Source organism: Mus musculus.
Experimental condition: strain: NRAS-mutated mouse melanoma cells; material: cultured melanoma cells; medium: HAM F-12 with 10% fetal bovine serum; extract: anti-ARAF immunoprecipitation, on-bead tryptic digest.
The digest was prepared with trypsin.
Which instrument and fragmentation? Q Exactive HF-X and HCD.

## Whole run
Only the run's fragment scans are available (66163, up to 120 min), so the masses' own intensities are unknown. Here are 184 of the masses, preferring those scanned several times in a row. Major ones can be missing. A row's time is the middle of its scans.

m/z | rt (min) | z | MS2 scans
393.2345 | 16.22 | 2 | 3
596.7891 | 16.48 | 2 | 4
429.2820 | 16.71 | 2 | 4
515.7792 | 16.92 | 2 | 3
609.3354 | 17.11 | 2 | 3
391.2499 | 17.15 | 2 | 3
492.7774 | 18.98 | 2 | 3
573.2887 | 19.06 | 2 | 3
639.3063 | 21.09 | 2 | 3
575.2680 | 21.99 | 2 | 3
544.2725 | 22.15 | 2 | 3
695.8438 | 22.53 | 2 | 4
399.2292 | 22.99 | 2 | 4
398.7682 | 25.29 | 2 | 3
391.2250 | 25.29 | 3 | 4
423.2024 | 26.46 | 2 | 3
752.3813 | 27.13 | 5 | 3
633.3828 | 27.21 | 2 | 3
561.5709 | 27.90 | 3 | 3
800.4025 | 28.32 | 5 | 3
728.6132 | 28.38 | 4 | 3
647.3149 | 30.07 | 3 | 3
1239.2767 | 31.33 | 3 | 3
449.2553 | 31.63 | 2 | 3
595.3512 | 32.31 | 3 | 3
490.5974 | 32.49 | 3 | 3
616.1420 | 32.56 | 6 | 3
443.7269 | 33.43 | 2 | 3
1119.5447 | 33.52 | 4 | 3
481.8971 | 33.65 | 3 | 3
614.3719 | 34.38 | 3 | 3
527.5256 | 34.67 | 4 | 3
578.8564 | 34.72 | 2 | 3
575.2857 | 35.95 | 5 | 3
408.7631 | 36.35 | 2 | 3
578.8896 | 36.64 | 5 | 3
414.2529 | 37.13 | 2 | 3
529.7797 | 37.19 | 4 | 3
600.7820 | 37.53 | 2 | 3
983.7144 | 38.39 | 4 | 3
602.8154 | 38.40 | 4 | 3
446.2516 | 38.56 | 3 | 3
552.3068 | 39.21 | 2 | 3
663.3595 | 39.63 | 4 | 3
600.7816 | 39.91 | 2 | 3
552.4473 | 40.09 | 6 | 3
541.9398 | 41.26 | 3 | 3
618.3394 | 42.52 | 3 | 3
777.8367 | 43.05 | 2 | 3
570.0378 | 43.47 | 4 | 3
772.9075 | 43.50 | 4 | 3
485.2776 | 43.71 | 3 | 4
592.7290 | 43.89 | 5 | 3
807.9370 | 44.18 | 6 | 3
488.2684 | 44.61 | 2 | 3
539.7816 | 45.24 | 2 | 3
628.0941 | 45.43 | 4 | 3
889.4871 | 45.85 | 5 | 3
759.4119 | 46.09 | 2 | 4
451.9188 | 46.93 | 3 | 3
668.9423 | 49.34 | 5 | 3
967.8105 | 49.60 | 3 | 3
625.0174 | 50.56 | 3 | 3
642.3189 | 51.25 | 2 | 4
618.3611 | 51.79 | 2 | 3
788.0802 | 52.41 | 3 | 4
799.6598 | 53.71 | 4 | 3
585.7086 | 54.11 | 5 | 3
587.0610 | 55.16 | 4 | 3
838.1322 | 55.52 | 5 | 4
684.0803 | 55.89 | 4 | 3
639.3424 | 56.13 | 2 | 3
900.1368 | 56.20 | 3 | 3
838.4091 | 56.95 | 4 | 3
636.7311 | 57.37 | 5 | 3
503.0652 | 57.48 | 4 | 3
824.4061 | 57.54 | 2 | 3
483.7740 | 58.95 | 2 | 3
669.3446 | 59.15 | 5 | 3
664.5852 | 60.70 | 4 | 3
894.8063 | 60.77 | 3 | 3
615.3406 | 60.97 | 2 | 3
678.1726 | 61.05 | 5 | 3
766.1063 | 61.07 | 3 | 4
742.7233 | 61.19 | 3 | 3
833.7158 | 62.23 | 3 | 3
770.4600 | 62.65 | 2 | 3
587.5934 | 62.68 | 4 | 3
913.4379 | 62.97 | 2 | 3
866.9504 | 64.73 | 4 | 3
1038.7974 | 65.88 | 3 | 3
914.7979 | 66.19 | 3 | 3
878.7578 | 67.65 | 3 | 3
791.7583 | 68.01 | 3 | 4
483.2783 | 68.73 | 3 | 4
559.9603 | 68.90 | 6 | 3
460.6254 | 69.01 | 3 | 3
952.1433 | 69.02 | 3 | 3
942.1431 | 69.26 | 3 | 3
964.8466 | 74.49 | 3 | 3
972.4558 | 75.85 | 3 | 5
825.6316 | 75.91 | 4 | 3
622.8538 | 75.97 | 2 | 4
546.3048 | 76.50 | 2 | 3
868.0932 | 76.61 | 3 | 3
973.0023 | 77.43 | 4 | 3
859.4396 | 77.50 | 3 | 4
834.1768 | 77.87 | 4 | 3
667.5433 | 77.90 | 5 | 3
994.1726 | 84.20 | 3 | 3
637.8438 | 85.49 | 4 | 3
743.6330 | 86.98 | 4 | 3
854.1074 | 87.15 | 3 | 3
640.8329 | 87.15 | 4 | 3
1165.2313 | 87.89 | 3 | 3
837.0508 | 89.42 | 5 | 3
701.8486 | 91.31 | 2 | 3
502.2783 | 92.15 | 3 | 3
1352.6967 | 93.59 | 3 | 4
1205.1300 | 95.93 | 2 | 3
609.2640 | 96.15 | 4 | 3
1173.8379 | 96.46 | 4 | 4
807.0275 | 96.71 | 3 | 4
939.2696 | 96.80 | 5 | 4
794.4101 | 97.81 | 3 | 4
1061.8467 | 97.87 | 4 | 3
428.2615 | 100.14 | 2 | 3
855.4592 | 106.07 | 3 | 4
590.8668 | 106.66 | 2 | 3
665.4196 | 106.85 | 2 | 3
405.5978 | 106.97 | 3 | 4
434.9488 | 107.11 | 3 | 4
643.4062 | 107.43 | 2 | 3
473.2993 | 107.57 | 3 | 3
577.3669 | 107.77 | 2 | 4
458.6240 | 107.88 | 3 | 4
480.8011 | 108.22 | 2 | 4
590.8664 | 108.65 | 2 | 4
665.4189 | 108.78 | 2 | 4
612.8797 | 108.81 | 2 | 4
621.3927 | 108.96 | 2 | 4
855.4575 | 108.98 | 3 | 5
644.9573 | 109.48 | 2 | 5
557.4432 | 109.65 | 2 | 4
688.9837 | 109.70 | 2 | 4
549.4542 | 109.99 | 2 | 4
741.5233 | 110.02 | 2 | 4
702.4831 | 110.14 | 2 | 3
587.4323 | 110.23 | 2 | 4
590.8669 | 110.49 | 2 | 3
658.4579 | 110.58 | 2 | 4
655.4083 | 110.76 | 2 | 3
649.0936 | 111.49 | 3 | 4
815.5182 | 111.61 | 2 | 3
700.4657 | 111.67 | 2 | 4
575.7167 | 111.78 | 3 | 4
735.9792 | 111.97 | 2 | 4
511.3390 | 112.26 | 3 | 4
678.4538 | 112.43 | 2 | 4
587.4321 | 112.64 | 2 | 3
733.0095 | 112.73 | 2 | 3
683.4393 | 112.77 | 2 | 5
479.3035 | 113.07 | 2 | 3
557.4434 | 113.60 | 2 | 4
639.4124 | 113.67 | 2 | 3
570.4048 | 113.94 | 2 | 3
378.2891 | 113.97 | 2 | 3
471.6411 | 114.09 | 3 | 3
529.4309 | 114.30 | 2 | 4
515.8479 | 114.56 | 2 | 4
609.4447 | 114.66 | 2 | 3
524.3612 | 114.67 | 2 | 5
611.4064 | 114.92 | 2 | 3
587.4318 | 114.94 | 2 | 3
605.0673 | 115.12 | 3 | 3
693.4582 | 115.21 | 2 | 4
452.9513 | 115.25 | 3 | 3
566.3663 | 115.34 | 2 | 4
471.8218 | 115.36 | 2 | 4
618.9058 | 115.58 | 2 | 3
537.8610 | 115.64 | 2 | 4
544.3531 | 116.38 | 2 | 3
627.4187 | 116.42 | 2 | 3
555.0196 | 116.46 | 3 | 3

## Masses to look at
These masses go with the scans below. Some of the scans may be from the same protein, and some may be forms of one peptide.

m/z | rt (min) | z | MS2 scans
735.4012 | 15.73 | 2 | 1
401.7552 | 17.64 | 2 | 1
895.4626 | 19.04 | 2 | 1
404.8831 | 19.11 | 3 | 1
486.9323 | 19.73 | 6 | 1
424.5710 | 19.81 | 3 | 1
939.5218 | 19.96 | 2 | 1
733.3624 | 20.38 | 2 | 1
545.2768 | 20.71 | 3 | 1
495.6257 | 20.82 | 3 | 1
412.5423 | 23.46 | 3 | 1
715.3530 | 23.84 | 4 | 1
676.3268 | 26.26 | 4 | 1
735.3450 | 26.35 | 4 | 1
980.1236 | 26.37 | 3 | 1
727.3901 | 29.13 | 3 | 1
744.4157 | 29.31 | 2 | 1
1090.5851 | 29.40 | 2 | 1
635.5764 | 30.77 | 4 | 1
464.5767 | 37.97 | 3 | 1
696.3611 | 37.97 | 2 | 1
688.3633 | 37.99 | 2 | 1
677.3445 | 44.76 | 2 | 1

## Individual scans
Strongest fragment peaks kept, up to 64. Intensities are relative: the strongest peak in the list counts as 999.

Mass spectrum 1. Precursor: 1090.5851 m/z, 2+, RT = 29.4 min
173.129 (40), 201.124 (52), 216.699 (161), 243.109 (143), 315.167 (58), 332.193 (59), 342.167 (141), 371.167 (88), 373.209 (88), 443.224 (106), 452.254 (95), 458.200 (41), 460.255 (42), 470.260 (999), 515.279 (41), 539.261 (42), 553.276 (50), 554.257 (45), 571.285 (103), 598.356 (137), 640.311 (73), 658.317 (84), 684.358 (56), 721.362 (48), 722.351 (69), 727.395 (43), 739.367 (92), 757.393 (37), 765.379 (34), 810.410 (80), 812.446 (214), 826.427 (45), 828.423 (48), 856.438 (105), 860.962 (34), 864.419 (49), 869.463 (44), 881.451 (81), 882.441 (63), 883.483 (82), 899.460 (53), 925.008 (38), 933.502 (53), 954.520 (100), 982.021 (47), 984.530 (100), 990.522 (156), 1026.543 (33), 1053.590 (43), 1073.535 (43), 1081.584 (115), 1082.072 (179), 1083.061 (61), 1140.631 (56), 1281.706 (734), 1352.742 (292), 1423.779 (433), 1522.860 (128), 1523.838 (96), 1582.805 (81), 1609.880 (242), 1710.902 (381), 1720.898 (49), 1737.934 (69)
Potential peptides: {"TVNQQSVAAPTVKEEKPPEK": 0.99}
Assigned peaks:
mz,ion
470.260,y4
1281.706,y11
1423.779,y13
1710.902,b16
1352.742,y12
1609.880,y15
1082.072,p-NH3²⁺
990.522,y18²⁺
243.109,internal NQ
598.356,y5
1522.860,y14
1081.584,p-H2O²⁺
443.224,b4
856.438,y7
571.285,b5
984.530,y8
452.254,y4-H2O
739.367,b7-H2O
371.167,internal NQQ
373.209,y3
658.317,b6
1582.805,b15
881.451,b9-H2O
810.410,b8-H2O
640.311,b6-H2O
1737.934,y16
882.441,b9-NH3
315.167,b3
684.358,internal PTVKEE
899.460,b9
933.502,y17²⁺
201.124,b2
553.276,b5-H2O
1720.898,y16-NH3
828.423,b8
982.021,y18-NH3²⁺
554.257,b5-NH3
869.463,y16²⁺
727.395,y6
515.279,internal KEEK
458.200,internal NQQS
173.129,a2
757.393,b7
860.962,y16-NH3²⁺

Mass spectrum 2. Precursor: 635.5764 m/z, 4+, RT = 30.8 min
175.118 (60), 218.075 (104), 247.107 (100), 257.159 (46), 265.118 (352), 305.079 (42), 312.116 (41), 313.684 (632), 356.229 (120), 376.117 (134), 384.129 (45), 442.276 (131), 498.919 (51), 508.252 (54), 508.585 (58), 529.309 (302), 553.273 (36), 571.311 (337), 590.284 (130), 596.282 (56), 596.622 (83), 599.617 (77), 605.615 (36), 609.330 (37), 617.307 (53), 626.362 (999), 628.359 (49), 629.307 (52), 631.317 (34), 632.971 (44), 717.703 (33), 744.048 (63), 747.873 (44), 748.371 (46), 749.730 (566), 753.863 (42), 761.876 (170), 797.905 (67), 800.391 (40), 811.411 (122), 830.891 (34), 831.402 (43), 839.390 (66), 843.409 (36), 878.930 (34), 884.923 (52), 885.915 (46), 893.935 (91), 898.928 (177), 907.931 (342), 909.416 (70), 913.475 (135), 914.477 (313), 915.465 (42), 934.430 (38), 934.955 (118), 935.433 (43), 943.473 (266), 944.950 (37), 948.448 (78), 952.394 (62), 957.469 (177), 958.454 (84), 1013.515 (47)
Potential peptides: {"EYPQYRDNKPRTEHVPSGPLR": 0.90}
Assigned peaks:
mz,ion
626.362,y6
313.684,y6²⁺
749.730,y19³⁺
265.118,a2
907.931,b14²⁺
529.309,y5
898.928,b14-H2O²⁺
957.469,b15²⁺
442.276,y4
175.118,y1
609.330,y6-NH3
631.317,p-NH3⁴⁺
830.891,b13-NH3²⁺

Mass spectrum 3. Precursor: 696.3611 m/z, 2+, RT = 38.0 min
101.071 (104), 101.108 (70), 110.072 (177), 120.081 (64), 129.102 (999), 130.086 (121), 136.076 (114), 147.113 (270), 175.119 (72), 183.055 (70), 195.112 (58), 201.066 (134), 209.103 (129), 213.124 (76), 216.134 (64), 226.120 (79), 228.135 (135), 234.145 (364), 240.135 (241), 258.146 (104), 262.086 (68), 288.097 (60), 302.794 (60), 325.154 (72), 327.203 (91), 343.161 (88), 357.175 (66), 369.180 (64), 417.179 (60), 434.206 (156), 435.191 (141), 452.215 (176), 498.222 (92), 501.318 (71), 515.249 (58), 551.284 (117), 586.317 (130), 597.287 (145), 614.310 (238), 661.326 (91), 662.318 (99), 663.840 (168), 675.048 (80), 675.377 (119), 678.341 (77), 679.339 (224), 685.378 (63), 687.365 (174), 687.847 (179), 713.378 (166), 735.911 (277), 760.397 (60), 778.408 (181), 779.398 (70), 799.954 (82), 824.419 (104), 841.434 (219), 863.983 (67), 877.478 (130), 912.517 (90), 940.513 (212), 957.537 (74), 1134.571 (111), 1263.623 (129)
Potential peptides: {"KEEQVVQVW[+31.9898]SK": 0.90}
Assigned peaks:
mz,ion
129.102,y1-H2O
234.145,y2
147.113,y1
240.135,b2-H2O
614.310,b5
679.339,y5
841.434,b7
940.513,b8
778.408,y6
687.847,p-NH3²⁺
452.215,y3
687.365,p-H2O²⁺
713.378,b6
434.206,y3-H2O
597.287,b5-NH3
435.191,y3-NH3
228.135,internal QV
586.317,a5
877.478,y7
1263.623,y10
130.086,y1-NH3
551.284,y4
1134.571,y9
101.071,Q immonium
258.146,b2
824.419,b7-NH3
662.318,y5-NH3
498.222,b4-NH3
661.326,y5-H2O
327.203,internal QVV
912.517,a8
101.108,a1
357.175,internal EQV
216.134,y2-H2O
369.180,b3-H2O
760.397,y6-H2O
515.249,b4

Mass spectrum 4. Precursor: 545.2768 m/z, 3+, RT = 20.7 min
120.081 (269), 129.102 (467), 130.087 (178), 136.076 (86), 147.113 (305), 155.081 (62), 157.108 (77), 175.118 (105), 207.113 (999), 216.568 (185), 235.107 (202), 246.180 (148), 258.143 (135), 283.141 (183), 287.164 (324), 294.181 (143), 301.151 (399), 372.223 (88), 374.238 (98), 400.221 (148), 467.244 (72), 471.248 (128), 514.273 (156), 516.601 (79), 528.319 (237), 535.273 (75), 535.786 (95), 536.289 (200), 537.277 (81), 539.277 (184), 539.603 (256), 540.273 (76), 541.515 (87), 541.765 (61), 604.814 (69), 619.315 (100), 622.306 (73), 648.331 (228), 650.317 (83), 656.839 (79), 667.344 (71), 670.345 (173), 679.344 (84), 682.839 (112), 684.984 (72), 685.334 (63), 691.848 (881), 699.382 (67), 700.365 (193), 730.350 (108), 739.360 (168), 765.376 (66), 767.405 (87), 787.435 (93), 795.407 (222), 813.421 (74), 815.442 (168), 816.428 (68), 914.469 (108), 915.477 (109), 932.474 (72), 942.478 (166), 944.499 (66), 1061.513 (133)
Potential peptides: {"SFSSQRPGVDRQNR": 0.70, "none of these": 0.30}
Assigned peaks:
mz,ion
207.113,a2
691.848,y12-NH3²⁺
287.164,y4²⁺
120.081,F immonium
539.603,p-NH3³⁺
648.331,y11-NH3²⁺
235.107,b2
700.365,y12²⁺
539.277,p-H2O³⁺
670.345,y5-H2O
1061.513,b10
471.248,y8²⁺
730.350,b13²⁺
175.118,y1
656.839,y11²⁺
157.108,y1-H2O
467.244,y12³⁺
604.814,y10-NH3²⁺
765.376,y13-NH3²⁺
155.081,internal PG

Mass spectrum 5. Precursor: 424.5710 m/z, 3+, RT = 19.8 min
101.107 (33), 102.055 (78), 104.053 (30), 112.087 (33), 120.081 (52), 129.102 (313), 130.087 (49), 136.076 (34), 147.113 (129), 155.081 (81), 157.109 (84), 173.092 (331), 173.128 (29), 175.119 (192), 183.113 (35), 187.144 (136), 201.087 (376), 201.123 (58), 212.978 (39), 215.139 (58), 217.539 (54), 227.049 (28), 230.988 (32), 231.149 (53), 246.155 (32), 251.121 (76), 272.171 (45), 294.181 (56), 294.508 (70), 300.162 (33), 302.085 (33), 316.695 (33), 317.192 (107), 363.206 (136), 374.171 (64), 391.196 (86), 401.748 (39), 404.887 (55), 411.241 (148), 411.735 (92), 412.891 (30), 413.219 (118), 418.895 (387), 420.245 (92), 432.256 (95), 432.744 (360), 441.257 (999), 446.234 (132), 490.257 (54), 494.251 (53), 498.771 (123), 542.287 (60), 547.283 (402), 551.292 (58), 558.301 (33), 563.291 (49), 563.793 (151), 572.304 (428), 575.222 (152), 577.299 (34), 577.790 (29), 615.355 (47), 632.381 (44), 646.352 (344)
Potential peptides: {"KFDPARERPR": 0.85, "none of these": 0.15}
Assigned peaks:
mz,ion
441.257,y7²⁺
572.304,y9²⁺
418.895,p-NH3³⁺
432.744,y7-NH3²⁺
175.119,y1
563.793,y9-NH3²⁺
411.241,y3-NH3
363.206,a3
498.771,y8²⁺
432.256,y7-H2O²⁺
391.196,b3
157.109,y1-H2O
102.055,E immonium
294.508,y7³⁺
374.171,b3-NH3
490.257,y8-NH3²⁺
120.081,F immonium
563.291,y9-H2O²⁺
272.171,y2
112.087,R-NH3 immonium
101.107,a1

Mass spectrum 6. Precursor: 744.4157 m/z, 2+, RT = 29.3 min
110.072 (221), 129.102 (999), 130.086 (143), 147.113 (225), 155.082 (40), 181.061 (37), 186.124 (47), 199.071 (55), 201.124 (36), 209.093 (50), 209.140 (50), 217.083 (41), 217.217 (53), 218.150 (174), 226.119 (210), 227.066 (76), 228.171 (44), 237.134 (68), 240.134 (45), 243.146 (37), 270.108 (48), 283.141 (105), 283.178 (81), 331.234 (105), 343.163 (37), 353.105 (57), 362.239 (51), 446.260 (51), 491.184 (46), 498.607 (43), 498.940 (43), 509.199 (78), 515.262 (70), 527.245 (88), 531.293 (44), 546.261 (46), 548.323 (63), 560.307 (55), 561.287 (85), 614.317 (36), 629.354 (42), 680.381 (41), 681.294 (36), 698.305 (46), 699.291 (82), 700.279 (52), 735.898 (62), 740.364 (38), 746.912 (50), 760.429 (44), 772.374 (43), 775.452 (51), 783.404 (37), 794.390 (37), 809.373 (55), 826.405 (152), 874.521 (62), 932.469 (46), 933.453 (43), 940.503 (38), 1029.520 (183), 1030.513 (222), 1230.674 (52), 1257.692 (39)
Relative to scan 3, this peptide measures about 96.11 Da heavier. Recurring here: scan 3's b5, b8 and y1. Moved by the same mass: that scan's y3 to 548.323 (y4 here), y5 to 775.452 (y6 here), y6 to 874.521 (y7 here), y9 to 1230.674 (y10 here).
Potential peptides: {"KEEQVVQVWSKK": 0.99}
Assigned peaks:
mz,ion
129.102,y1-H2O
147.113,y1
130.086,y1-NH3
548.323,y4
874.521,y7
735.898,p-NH3²⁺
1230.674,y10
775.452,y6
362.239,y3
240.134,b2-H2O
531.293,y4-NH3
680.381,y11²⁺
940.503,b8
614.317,b5

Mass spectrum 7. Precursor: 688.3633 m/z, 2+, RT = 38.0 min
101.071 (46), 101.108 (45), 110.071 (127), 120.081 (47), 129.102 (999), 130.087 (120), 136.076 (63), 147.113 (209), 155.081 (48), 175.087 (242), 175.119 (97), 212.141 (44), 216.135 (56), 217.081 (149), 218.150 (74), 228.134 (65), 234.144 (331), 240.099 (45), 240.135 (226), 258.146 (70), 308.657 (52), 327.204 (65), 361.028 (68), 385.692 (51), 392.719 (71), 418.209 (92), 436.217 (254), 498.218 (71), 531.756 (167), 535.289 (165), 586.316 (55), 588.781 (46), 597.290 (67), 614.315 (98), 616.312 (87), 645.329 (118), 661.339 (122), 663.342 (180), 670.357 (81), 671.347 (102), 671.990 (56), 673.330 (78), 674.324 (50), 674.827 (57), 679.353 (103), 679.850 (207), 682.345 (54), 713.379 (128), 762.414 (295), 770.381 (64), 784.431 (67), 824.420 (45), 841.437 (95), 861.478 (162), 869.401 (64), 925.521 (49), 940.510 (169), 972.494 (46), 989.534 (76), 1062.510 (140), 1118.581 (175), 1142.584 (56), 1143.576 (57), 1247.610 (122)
Compared with scan 3, the neutral mass is about 16.00 Da lighter. Recurring here: that scan's b2, b5, b6, b7, b8, y1 and y2. Shifted by that mass: that scan's y3 to 436.217, y4 to 535.289, y5 to 663.342, y6 to 762.414, y7 to 861.478.
Potential peptides: {"KEEQVVQVW[+15.9949]SK": 0.90}
Assigned peaks:
mz,ion
129.102,y1-H2O
234.144,y2
762.414,y6
436.217,y3
240.135,b2-H2O
147.113,y1
679.850,p-NH3²⁺
663.342,y5
1118.581,y9
940.510,b8
535.289,y4
861.478,y7
713.379,b6
1247.610,y10
130.087,y1-NH3
645.329,y5-H2O
679.353,p-H2O²⁺
614.315,b5
841.437,b7
418.209,y3-H2O
989.534,y8
498.218,b4-NH3
258.146,b2
597.290,b5-NH3
327.204,internal QVV
228.134,internal QV
1142.584,b9
216.135,y2-H2O
586.316,a5
101.071,Q immonium
824.420,b7-NH3
101.108,a1

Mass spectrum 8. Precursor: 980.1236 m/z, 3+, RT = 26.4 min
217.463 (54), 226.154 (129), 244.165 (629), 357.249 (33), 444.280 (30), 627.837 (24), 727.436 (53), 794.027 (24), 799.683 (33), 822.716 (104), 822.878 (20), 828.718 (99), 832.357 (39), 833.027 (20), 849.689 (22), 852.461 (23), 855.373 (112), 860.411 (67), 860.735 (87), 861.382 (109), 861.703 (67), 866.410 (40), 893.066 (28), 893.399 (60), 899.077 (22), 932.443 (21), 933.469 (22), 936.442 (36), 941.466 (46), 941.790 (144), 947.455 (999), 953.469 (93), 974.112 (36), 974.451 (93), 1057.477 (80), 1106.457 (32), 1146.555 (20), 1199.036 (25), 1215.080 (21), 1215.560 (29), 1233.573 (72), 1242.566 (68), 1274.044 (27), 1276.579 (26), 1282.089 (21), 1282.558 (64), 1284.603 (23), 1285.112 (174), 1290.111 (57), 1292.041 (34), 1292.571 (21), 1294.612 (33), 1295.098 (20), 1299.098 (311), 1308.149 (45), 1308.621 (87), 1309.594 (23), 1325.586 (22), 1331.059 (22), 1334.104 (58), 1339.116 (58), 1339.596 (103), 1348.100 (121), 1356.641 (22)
Potential peptides: {"RS[+79.9663]VSHGSNHAQNAEEQRNEPSVSIPK": 0.55, "RSVS[+79.9663]HGSNHAQNAEEQRNEPSVSIPK": 0.20, "none of these": 0.25}
The fragments leave the site open.
Assigned peaks under the best match:
mz,ion
947.455,p-H3PO4³⁺
244.165,y2
1299.098,b24-H3PO4²⁺
226.154,y2-H2O
1348.100,b24²⁺
1339.596,b24-NH3²⁺
974.451,p-NH3³⁺
1057.477,b19-H3PO4²⁺
1242.566,b23-H3PO4²⁺
1282.558,b23-H2O²⁺
1339.116,b24-H2O²⁺
727.436,y7
1308.149,y24²⁺
974.112,p-H2O³⁺
357.249,y3
1106.457,b19²⁺
444.280,y4
1199.036,b22-H3PO4²⁺
627.837,y11²⁺
1215.080,y22²⁺
1146.555,y21²⁺

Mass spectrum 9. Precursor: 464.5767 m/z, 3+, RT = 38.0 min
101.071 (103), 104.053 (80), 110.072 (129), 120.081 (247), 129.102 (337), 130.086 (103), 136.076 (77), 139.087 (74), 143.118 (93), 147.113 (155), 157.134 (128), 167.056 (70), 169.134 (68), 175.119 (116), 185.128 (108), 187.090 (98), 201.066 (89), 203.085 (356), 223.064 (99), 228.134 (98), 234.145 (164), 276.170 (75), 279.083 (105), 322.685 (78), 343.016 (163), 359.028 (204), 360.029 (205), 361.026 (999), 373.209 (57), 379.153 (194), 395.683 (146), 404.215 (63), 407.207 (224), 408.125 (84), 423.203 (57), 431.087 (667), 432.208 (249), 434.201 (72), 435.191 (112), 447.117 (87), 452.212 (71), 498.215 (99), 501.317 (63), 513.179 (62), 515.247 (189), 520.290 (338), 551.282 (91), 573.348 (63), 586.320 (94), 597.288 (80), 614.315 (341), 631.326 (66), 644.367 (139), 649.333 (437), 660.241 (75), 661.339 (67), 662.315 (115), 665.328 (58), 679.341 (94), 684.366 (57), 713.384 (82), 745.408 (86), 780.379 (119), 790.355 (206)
Same neutral mass as scan 3, in a different charge state and at about the same time. Recurring here: scan 3's b4, b5, b6, y1, y2, y3, y4 and y5.
Potential peptides: {"KEEQVVQVW[+31.9898]SK": 0.90}
Assigned peaks:
mz,ion
614.315,b5
129.102,y1-H2O
515.247,b4
234.145,y2
147.113,y1
662.315,y5-NH3
435.191,y3-NH3
101.071,Q immonium
130.086,y1-NH3
498.215,b4-NH3
586.320,a5
679.341,y5
551.282,y4
713.384,b6
597.288,b5-NH3
434.201,y3-H2O
452.212,y3

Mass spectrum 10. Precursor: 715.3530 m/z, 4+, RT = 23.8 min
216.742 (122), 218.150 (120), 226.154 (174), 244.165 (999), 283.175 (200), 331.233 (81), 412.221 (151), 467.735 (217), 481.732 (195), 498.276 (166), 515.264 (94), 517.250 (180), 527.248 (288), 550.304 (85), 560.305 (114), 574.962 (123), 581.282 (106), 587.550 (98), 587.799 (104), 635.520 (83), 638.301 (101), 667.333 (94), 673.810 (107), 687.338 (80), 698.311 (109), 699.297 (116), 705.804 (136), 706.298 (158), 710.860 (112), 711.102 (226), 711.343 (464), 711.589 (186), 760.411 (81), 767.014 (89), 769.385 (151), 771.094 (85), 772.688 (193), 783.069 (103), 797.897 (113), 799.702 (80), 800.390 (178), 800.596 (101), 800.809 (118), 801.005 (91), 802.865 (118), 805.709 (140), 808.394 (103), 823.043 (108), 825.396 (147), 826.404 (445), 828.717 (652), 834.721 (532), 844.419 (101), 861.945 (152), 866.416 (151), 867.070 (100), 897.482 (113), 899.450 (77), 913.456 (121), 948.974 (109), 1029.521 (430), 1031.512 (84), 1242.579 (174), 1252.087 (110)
Potential peptides: {"RSVSHGSNHAQNAEEQRNEPSVSIPK": 0.90}
Assigned peaks:
mz,ion
244.165,y2
834.721,b23³⁺
711.102,p-NH3⁴⁺
481.732,b9²⁺
772.688,b21³⁺
517.250,b10²⁺
1242.579,b23-H2O²⁺
226.154,y2-H2O
825.396,b8
805.709,b22³⁺
913.456,y16²⁺
802.865,b15²⁺
948.974,y17²⁺
581.282,b11²⁺
638.301,b12²⁺

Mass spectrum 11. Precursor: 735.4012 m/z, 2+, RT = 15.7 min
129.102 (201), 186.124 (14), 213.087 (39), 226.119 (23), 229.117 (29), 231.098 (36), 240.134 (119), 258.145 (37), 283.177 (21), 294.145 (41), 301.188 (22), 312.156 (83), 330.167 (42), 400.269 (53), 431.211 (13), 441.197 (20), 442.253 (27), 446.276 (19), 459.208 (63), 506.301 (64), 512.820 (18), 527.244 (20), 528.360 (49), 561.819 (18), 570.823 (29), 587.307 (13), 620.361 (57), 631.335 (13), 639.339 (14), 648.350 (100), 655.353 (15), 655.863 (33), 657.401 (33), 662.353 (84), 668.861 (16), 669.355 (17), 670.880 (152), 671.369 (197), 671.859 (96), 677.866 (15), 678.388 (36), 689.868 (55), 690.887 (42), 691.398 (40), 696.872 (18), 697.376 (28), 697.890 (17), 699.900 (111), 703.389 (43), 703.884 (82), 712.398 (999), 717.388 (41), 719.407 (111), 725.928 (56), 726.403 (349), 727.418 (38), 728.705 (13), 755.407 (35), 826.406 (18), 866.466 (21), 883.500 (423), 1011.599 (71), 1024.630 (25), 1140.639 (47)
Potential peptides: {"ETVEKPEEKPRK": 0.99}
Assigned peaks:
mz,ion
883.500,y7
726.403,p-H2O²⁺
129.102,y1-H2O
670.880,y11²⁺
662.353,b11²⁺
312.156,b3-H2O
1011.599,y8
506.301,y8²⁺
459.208,b4
620.361,y10²⁺
400.269,y3
528.360,y4
1140.639,y9
330.167,b3
213.087,b2-H2O
231.098,b2
657.401,y5
570.823,y9²⁺
442.253,y7²⁺
866.466,y7-NH3
441.197,b4-H2O
561.819,y9-H2O²⁺
587.307,b5

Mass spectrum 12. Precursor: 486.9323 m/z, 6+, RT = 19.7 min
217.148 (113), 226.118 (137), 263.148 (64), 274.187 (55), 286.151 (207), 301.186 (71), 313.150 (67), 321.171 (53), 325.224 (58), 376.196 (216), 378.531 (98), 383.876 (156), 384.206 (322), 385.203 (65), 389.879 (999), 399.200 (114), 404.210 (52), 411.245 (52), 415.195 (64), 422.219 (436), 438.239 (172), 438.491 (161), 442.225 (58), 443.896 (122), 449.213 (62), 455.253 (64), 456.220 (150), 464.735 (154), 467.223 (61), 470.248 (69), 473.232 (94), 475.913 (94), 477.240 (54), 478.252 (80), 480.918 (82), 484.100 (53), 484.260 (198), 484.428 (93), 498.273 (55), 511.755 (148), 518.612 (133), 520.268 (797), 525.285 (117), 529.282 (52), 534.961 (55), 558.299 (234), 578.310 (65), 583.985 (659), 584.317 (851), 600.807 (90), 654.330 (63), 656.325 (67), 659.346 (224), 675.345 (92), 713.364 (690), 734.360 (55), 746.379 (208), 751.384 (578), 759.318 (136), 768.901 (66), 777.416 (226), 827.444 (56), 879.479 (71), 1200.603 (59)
Potential peptides: {"REERPENKKPVKPQSSFKPENHVR": 0.99}
Assigned peaks:
mz,ion
389.879,b9³⁺
584.317,b9²⁺
520.268,b8²⁺
713.364,y12²⁺
583.985,y15³⁺
751.384,y6
777.416,y13²⁺
376.196,y6²⁺
286.151,b2
456.220,b7²⁺
511.755,b8-NH3²⁺
226.118,internal PQ
518.612,y13³⁺
525.285,y4
399.200,b6²⁺
475.913,y12³⁺
675.345,internal PQSSFK
600.807,y10²⁺
879.479,y7
313.150,internal PQS
656.325,y11-NH3²⁺
768.901,y13-NH3²⁺
455.253,b11³⁺
415.195,b3
263.148,y4²⁺
654.330,y5
1200.603,y10
325.224,internal KPV
734.360,y6-NH3
274.187,y2
411.245,y3

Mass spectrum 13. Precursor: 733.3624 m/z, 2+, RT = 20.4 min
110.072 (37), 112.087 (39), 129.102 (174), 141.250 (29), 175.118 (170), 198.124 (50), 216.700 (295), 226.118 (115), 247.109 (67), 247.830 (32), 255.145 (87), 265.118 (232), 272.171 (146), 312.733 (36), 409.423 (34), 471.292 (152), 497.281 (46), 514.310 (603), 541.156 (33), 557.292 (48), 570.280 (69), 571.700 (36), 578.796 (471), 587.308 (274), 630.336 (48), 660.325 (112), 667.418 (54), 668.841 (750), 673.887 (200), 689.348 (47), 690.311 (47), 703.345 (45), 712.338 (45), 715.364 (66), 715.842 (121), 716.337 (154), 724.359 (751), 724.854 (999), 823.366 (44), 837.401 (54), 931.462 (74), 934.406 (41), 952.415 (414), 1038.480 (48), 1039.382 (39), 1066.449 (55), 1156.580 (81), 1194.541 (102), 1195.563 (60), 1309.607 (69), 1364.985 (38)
Potential peptides: {"EYPQYRDNKPR": 0.99}
Assigned peaks:
mz,ion
724.854,p-NH3²⁺
724.359,p-H2O²⁺
668.841,y10²⁺
514.310,y4
578.796,y9-NH3²⁺
952.415,b7
587.308,y9²⁺
265.118,a2
175.118,y1
272.171,y2
226.118,internal PQ
660.325,y10-NH3²⁺
1194.541,b9
255.145,y2-NH3
1156.580,y9-NH3
931.462,y7-NH3
1066.449,b8
837.401,b6
198.124,internal PQ-CO
497.281,y4-NH3
934.406,b7-H2O
112.087,R-NH3 immonium

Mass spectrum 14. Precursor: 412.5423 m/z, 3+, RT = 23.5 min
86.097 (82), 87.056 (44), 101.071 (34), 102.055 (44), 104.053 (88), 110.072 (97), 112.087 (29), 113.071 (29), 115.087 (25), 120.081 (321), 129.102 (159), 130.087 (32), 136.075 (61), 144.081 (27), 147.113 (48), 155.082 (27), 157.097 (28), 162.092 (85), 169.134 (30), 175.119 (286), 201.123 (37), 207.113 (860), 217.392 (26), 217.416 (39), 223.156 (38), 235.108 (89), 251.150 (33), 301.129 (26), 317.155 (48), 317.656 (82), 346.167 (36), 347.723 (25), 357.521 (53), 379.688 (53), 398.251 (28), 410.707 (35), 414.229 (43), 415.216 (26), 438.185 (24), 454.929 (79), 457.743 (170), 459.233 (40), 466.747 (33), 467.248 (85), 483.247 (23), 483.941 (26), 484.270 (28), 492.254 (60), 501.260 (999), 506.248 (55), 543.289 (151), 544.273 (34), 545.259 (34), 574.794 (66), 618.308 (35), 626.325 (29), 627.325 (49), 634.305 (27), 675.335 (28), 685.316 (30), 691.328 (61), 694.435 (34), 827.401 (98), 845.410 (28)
Potential peptides: {"SFSSQRPGVDR": 0.99}
Assigned peaks:
mz,ion
501.260,y9²⁺
207.113,a2
120.081,F immonium
175.119,y1
457.743,y8²⁺
129.102,internal GV-CO
543.289,y5
235.108,b2
574.794,y10²⁺
492.254,y9-H2O²⁺
414.229,y7²⁺
459.233,internal SSQR
618.308,p²⁺
101.071,Q immonium
112.087,R-NH3 immonium
157.097,internal GV
155.082,internal PG

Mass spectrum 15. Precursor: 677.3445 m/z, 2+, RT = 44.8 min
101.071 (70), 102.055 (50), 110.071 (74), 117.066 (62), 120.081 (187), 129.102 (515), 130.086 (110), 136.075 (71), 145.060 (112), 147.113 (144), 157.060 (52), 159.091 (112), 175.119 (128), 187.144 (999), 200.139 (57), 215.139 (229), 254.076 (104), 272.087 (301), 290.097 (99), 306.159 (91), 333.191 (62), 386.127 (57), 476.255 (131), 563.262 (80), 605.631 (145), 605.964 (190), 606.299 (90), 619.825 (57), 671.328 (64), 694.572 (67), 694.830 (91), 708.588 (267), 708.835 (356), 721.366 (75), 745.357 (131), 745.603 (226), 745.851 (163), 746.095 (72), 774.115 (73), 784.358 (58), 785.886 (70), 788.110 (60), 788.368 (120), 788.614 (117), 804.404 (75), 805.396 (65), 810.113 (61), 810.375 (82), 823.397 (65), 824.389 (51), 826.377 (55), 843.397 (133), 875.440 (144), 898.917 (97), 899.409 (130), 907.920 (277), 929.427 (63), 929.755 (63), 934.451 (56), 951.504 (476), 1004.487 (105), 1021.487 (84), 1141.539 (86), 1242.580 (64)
Potential peptides: {"DSSLPTRTYWK": 0.99}
Assigned peaks:
mz,ion
129.102,y1-H2O
951.504,y7
272.087,b3-H2O
147.113,y1
476.255,y7²⁺
159.091,W immonium
130.086,y1-NH3
290.097,b3
1021.487,b9
136.075,Y immonium
805.396,internal PTRTYW
333.191,y2
619.825,y10²⁺
Further peaks fit a co-eluting peptide: TLEDEAKTHEAQIQEMR, charge 3, m/z 676.99; its peaks: y1 175.119, b2 215.139, y2 306.159, y4 563.262, y6 804.404, y7 875.440, y8 1004.487, y9 1141.539, y10 1242.580

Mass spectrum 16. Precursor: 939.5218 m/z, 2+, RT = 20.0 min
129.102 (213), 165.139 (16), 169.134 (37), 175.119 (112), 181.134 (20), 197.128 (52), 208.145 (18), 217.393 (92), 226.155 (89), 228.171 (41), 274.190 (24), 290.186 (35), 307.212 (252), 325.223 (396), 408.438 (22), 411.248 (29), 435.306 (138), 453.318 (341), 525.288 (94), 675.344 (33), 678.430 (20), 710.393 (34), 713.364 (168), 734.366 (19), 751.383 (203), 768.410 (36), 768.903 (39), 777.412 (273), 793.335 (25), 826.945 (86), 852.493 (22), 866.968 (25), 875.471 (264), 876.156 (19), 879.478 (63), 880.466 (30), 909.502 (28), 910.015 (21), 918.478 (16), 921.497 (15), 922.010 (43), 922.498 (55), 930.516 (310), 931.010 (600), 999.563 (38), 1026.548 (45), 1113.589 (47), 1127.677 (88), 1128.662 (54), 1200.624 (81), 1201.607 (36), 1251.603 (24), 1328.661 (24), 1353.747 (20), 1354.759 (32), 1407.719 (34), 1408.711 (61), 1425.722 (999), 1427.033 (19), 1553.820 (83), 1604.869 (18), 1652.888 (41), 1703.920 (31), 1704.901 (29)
Relative to scan 12, the neutral mass is about 1038.52 Da lighter. Shared peaks include that scan's y2, y3, y4, y6, y7, y12²⁺ and y13²⁺.
Potential peptides: {"KPVKPQSSFKPENHVR": 0.99}
Assigned peaks:
mz,ion
1425.722,y12
931.010,p-NH3²⁺
325.223,b3
453.318,b4
930.516,p-H2O²⁺
777.412,y13²⁺
875.471,y15²⁺
307.212,b3-H2O
751.383,y6
713.364,y12²⁺
435.306,b4-H2O
175.119,y1
525.288,y4
226.155,b2
826.945,y14²⁺
1553.820,y13
879.478,y7
197.128,internal PV
1113.589,y9
1026.548,y8
1652.888,y14
228.171,internal VK
768.903,y13-NH3²⁺
999.563,b9
169.134,internal PV-CO
768.410,y13-H2O²⁺
1407.719,y12-H2O
675.344,internal PQSSFK
1354.759,b12 isotope
1703.920,b15
411.248,y3
274.190,y2
1328.661,y11
852.493,b8
678.430,b6
1353.747,b12
208.145,b2-H2O

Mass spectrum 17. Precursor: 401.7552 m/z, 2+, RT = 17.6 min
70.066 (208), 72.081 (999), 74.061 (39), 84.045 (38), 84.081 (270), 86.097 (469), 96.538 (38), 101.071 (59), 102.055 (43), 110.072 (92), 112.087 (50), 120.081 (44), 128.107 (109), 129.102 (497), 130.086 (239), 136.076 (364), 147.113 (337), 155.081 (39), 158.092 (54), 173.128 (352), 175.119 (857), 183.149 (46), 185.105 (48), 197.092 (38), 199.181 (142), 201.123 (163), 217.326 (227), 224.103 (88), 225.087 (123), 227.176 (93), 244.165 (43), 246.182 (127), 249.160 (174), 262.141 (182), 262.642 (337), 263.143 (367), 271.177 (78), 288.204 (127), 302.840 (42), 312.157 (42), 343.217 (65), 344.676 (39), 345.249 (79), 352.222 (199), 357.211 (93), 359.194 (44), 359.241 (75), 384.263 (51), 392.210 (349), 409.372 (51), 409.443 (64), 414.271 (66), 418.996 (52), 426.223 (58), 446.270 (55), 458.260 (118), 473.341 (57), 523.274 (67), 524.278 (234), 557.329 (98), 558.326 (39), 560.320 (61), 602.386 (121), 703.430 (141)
Potential peptides: {"VTEKVVK": 0.99}
Assigned peaks:
mz,ion
72.081,V immonium
129.102,y1-H2O
173.128,a2
147.113,y1
84.081,K-NH3 immonium
130.086,y1-NH3
352.222,y6²⁺
201.123,b2
703.430,y6
246.182,y2
602.386,y5
458.260,b4
557.329,b5
357.211,internal EKV
345.249,y3
343.217,y6-H2O²⁺
473.341,y4
359.194,internal TEK
102.055,E immonium
312.157,b3-H2O
74.061,T immonium
84.045,E-H2O immonium

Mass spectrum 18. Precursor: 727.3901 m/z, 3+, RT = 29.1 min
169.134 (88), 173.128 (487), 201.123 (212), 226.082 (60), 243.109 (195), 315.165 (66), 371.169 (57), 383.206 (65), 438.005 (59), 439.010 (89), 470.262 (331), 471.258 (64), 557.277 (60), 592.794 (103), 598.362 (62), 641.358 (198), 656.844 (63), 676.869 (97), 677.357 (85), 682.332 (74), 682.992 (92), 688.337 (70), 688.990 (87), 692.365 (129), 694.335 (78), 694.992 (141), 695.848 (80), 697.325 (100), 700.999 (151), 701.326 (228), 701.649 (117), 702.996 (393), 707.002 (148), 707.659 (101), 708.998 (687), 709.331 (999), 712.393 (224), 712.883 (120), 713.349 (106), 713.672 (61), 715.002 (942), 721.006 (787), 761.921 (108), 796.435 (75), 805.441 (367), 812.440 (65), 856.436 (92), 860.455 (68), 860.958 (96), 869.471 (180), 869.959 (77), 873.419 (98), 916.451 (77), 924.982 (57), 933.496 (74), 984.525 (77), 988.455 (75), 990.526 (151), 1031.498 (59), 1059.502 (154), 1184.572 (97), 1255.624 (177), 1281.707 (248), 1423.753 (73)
The same neutral mass as scan 1, at another charge and at about the same time. Shared peaks include that scan's y5, y7, y8, y11, y13, y16²⁺, y17²⁺ and y18²⁺.
Potential peptides: {"TVNQQSVAAPTVKEEKPPEK": 0.99}
Assigned peaks:
mz,ion
173.128,a2
805.441,y15²⁺
470.262,y4
1281.707,y11
712.393,y13²⁺
201.123,b2
641.358,y11²⁺
869.471,y16²⁺
990.526,y18²⁺
761.921,y14²⁺
676.869,y12²⁺
860.958,y16-NH3²⁺
856.436,y7
984.525,y8
796.435,y15-H2O²⁺
933.496,y17²⁺
1423.753,y13
860.455,y16-H2O²⁺
315.165,b3
598.362,y5
371.169,internal NQQ
924.982,y17-NH3²⁺

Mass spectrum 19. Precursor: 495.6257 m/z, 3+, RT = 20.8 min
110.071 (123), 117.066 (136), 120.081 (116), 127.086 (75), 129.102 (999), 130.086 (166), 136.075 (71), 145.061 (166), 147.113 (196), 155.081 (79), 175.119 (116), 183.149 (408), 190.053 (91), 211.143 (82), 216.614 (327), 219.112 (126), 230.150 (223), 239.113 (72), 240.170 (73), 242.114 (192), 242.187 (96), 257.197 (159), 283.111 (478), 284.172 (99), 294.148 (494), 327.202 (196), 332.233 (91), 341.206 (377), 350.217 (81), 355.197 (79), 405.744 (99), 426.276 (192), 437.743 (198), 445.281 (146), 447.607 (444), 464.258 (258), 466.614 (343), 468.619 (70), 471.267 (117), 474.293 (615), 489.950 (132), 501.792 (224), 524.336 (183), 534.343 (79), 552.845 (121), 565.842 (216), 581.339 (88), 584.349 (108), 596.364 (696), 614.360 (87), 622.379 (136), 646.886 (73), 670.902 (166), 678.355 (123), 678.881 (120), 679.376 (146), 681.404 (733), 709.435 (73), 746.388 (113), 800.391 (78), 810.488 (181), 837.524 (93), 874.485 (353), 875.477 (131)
Potential peptides: {"SGPIKKPVLRDM[+15.9949]K": 0.99}
Assigned peaks:
mz,ion
129.102,y1-H2O
596.364,b11²⁺
474.293,p-CH4SO³⁺
294.148,y2
447.607,y11³⁺
874.485,y7
466.614,y12³⁺
501.792,y8²⁺
230.150,y2-CH4SO
565.842,y9²⁺
437.743,y7²⁺
147.113,y1
327.202,a4
242.114,b3
810.488,y7-CH4SO
670.902,y11²⁺
145.061,b2
130.086,y1-NH3
117.066,a2
622.379,y10²⁺
489.950,p-NH3³⁺
678.355,y5
405.744,y7-CH4SO²⁺
581.339,internal PVLRD
614.360,y5-CH4SO
355.197,b4

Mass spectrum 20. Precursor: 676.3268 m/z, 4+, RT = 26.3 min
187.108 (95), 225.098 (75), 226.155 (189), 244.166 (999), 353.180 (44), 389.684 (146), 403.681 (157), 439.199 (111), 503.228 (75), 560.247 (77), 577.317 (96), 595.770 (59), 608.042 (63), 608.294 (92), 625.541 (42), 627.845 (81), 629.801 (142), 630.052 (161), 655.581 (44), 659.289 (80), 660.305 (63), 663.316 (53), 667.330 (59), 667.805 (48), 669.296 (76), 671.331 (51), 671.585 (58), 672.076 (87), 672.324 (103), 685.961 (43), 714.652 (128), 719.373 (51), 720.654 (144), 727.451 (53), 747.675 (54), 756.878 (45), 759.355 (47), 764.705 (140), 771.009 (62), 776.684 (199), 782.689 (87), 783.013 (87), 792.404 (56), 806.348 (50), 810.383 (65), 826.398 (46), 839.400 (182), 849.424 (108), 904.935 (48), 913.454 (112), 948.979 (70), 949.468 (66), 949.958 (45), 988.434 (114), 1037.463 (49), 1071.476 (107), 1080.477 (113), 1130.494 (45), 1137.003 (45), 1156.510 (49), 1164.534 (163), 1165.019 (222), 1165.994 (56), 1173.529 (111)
Compared with scan 10, this peptide measures about 156.10 Da lighter. Shared peaks include scan 10's y2, y16²⁺ and y17²⁺. Shifted by that mass, divided by the ion's charge: that scan's b8 to 669.296 (b7 here), b9²⁺ to 403.681 (b8²⁺ here), b10²⁺ to 439.199 (b9²⁺ here), b11²⁺ to 503.228 (b10²⁺ here), b12²⁺ to 560.247 (b11²⁺ here).
Potential peptides: {"SVSHGSNHAQNAEEQRNEPSVSIPK": 0.99}
Assigned peaks:
mz,ion
244.166,y2
1165.019,b22-NH3²⁺
226.155,y2-H2O
839.400,y23³⁺
1164.534,b22-H2O²⁺
630.052,y23⁴⁺ isotope
403.681,b8²⁺
720.654,b20³⁺
629.801,y23⁴⁺
764.705,y21³⁺
988.434,b18²⁺
1080.477,b20²⁺
913.454,y16²⁺
1173.529,b22²⁺
439.199,b9²⁺
849.424,y15²⁺
1071.476,b20-H2O²⁺
672.324,p-NH3⁴⁺ isotope
187.108,b2
608.294,y22⁴⁺ isotope
672.076,p-NH3⁴⁺
782.689,b22³⁺
627.845,y11²⁺
659.289,b18³⁺
560.247,b11²⁺
669.296,b7
503.228,b10²⁺
225.098,internal SH
948.979,y17²⁺
810.383,y22³⁺
608.042,y22⁴⁺
595.770,b12²⁺
792.404,y14²⁺
806.348,b8
904.935,y16-NH3²⁺
756.878,y13²⁺

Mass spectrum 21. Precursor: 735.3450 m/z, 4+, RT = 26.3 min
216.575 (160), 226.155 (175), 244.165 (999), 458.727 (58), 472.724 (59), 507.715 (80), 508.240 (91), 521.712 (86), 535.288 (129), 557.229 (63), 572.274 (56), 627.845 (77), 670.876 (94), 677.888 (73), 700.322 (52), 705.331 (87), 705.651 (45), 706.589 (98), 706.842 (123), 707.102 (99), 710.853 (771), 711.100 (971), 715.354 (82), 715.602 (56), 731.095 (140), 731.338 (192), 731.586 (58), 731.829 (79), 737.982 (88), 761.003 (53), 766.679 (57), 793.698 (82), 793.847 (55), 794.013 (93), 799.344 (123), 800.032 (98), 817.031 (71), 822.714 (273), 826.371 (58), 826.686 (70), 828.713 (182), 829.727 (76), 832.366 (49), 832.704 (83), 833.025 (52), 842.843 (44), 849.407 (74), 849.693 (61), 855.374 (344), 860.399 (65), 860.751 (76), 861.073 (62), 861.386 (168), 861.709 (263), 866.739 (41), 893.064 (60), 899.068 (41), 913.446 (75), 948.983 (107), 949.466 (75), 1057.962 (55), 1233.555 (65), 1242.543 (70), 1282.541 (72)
Potential peptides: {"RSVS[+79.9663]HGSNHAQNAEEQRNEPSVSIPK": 0.35, "RS[+79.9663]VSHGSNHAQNAEEQRNEPSVSIPK": 0.25, "RSVSHGS[+79.9663]NHAQNAEEQRNEPSVSIPK": 0.25, "none of these": 0.15}
The fragments leave the site open.
Assigned peaks under the best match:
mz,ion
244.165,y2
711.100,p-H3PO4⁴⁺ isotope
710.853,p-H3PO4⁴⁺
226.155,y2-H2O
861.386,b23³⁺
731.095,p-NH3⁴⁺
799.344,b21³⁺
948.983,y17²⁺
508.240,b10-H3PO4²⁺
737.982,b19³⁺
521.712,b9²⁺
832.704,b22³⁺ isotope
627.845,y11²⁺
913.446,y16²⁺
1282.541,b23-H2O²⁺
557.229,b10²⁺
472.724,b9-H3PO4²⁺
572.274,b11-H3PO4²⁺
793.847,b15-H3PO4²⁺
832.366,b22³⁺
842.843,b15²⁺
899.068,b24³⁺

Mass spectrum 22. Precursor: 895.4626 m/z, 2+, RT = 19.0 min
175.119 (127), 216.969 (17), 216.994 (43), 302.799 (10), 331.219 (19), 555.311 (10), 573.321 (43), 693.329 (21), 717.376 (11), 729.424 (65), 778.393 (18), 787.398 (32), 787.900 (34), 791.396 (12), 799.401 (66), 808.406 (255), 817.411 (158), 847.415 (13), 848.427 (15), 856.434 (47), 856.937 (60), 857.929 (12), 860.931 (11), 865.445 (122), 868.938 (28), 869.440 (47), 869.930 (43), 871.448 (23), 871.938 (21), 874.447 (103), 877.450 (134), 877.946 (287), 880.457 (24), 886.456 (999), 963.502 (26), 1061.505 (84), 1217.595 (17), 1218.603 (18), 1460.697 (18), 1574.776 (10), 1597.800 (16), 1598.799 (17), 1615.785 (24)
Potential peptides: {"SFSSQRPGVDRQNRR": 0.85, "RSFSSQRPGVDRQNR": 0.05}
Another sequence also explains some of the peaks.
Assigned peaks under the best match:
mz,ion
886.456,p-H2O²⁺
808.406,b14²⁺
175.119,y1
1061.505,b10
799.401,b14-H2O²⁺
729.424,y5
573.321,y4
1615.785,b14
693.329,b6
331.219,y2
1218.603,b11 isotope
1217.595,b11
1598.799,b14-NH3
1597.800,b14-H2O
847.415,b8
555.311,y4-H2O

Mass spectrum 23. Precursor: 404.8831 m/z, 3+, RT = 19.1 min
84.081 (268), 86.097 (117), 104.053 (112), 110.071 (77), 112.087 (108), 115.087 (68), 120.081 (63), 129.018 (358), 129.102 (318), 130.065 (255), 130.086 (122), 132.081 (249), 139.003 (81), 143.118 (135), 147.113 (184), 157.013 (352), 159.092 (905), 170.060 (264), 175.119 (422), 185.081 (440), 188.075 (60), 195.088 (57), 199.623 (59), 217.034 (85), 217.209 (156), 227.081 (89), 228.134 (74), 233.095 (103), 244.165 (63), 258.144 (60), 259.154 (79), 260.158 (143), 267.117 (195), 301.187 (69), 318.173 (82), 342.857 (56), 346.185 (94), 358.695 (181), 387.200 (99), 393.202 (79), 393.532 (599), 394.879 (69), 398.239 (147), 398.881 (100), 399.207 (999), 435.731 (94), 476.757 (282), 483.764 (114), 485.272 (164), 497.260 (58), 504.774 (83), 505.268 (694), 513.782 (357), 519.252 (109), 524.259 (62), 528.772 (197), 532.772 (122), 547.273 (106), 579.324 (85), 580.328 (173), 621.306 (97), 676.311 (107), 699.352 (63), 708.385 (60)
Potential peptides: {"WGPRPSSNRR": 0.90}
Assigned peaks:
mz,ion
399.207,p-NH3³⁺
159.092,W immonium
505.268,y9-NH3²⁺
175.119,y1
513.782,y9²⁺
476.757,y8-NH3²⁺
358.695,y6²⁺
485.272,y8²⁺
112.087,R-NH3 immonium
398.881,p-H2O³⁺
504.774,y9-H2O²⁺
699.352,y6-NH3
497.260,b4
342.857,y9³⁺

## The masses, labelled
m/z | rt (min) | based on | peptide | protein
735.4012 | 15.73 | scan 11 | ETVEKPEEKPRK | Prrc2c
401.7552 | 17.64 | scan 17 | VTEKVVK | Prrc2c
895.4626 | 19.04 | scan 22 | SFSSQRPGVDRQNRR | Prrc2c
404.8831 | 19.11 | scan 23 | WGPRPSSNRR | Prrc2c
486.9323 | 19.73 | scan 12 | REERPENKKPVKPQSSFKPENHVR | Prrc2c
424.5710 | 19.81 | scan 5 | KFDPARERPR | Prrc2c
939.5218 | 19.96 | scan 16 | KPVKPQSSFKPENHVR | Prrc2c
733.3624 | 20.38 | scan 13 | EYPQYRDNKPR | Prrc2c
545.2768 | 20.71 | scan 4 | SFSSQRPGVDRQNR (uncertain) | Prrc2c, if the peptide is right
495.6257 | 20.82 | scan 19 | SGPIKKPVLRDM[+15.9949]K | Prrc2c
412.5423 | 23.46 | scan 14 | SFSSQRPGVDR | Prrc2c
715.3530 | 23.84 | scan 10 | RSVSHGSNHAQNAEEQRNEPSVSIPK | Prrc2c
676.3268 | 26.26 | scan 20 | SVSHGSNHAQNAEEQRNEPSVSIPK | Prrc2c
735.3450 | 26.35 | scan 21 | RSVS[+79.9663]HGSNHAQNAEEQRNEPSVSIPK (site uncertain) | Prrc2c
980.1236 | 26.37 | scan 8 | RS[+79.9663]VSHGSNHAQNAEEQRNEPSVSIPK (uncertain) | Prrc2c, if the peptide is right
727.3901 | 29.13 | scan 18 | TVNQQSVAAPTVKEEKPPEK | Prrc2c
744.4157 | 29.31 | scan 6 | KEEQVVQVWSKK | Prrc2c
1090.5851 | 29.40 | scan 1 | TVNQQSVAAPTVKEEKPPEK | Prrc2c
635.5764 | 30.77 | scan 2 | EYPQYRDNKPRTEHVPSGPLR | Prrc2c
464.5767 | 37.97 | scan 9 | KEEQVVQVW[+31.9898]SK | Prrc2c
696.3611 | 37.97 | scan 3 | KEEQVVQVW[+31.9898]SK | Prrc2c
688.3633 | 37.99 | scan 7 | KEEQVVQVW[+15.9949]SK | Prrc2c
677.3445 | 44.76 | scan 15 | DSSLPTRTYWK | Prrc2c

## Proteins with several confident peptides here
- Scans 1, 2, 3, 5, 6, 7, 9, 10, 11, 12, 13, 14, 15, 16, 17, 18, 19, 20, 21, 22 and 23: 17 peptides of Protein PRRC2C (Prrc2c, Q3TLH4). These scans cover residues 898-923, 933-944, 968-977, 988-1000, 1017-1023, 1094-1113, 1135-1145, 1190-1210, 1262-1285, 1385-1394, 1514-1528 and 1674-1685 of its 2846 residues. Scans 4 and 8 may belong here too.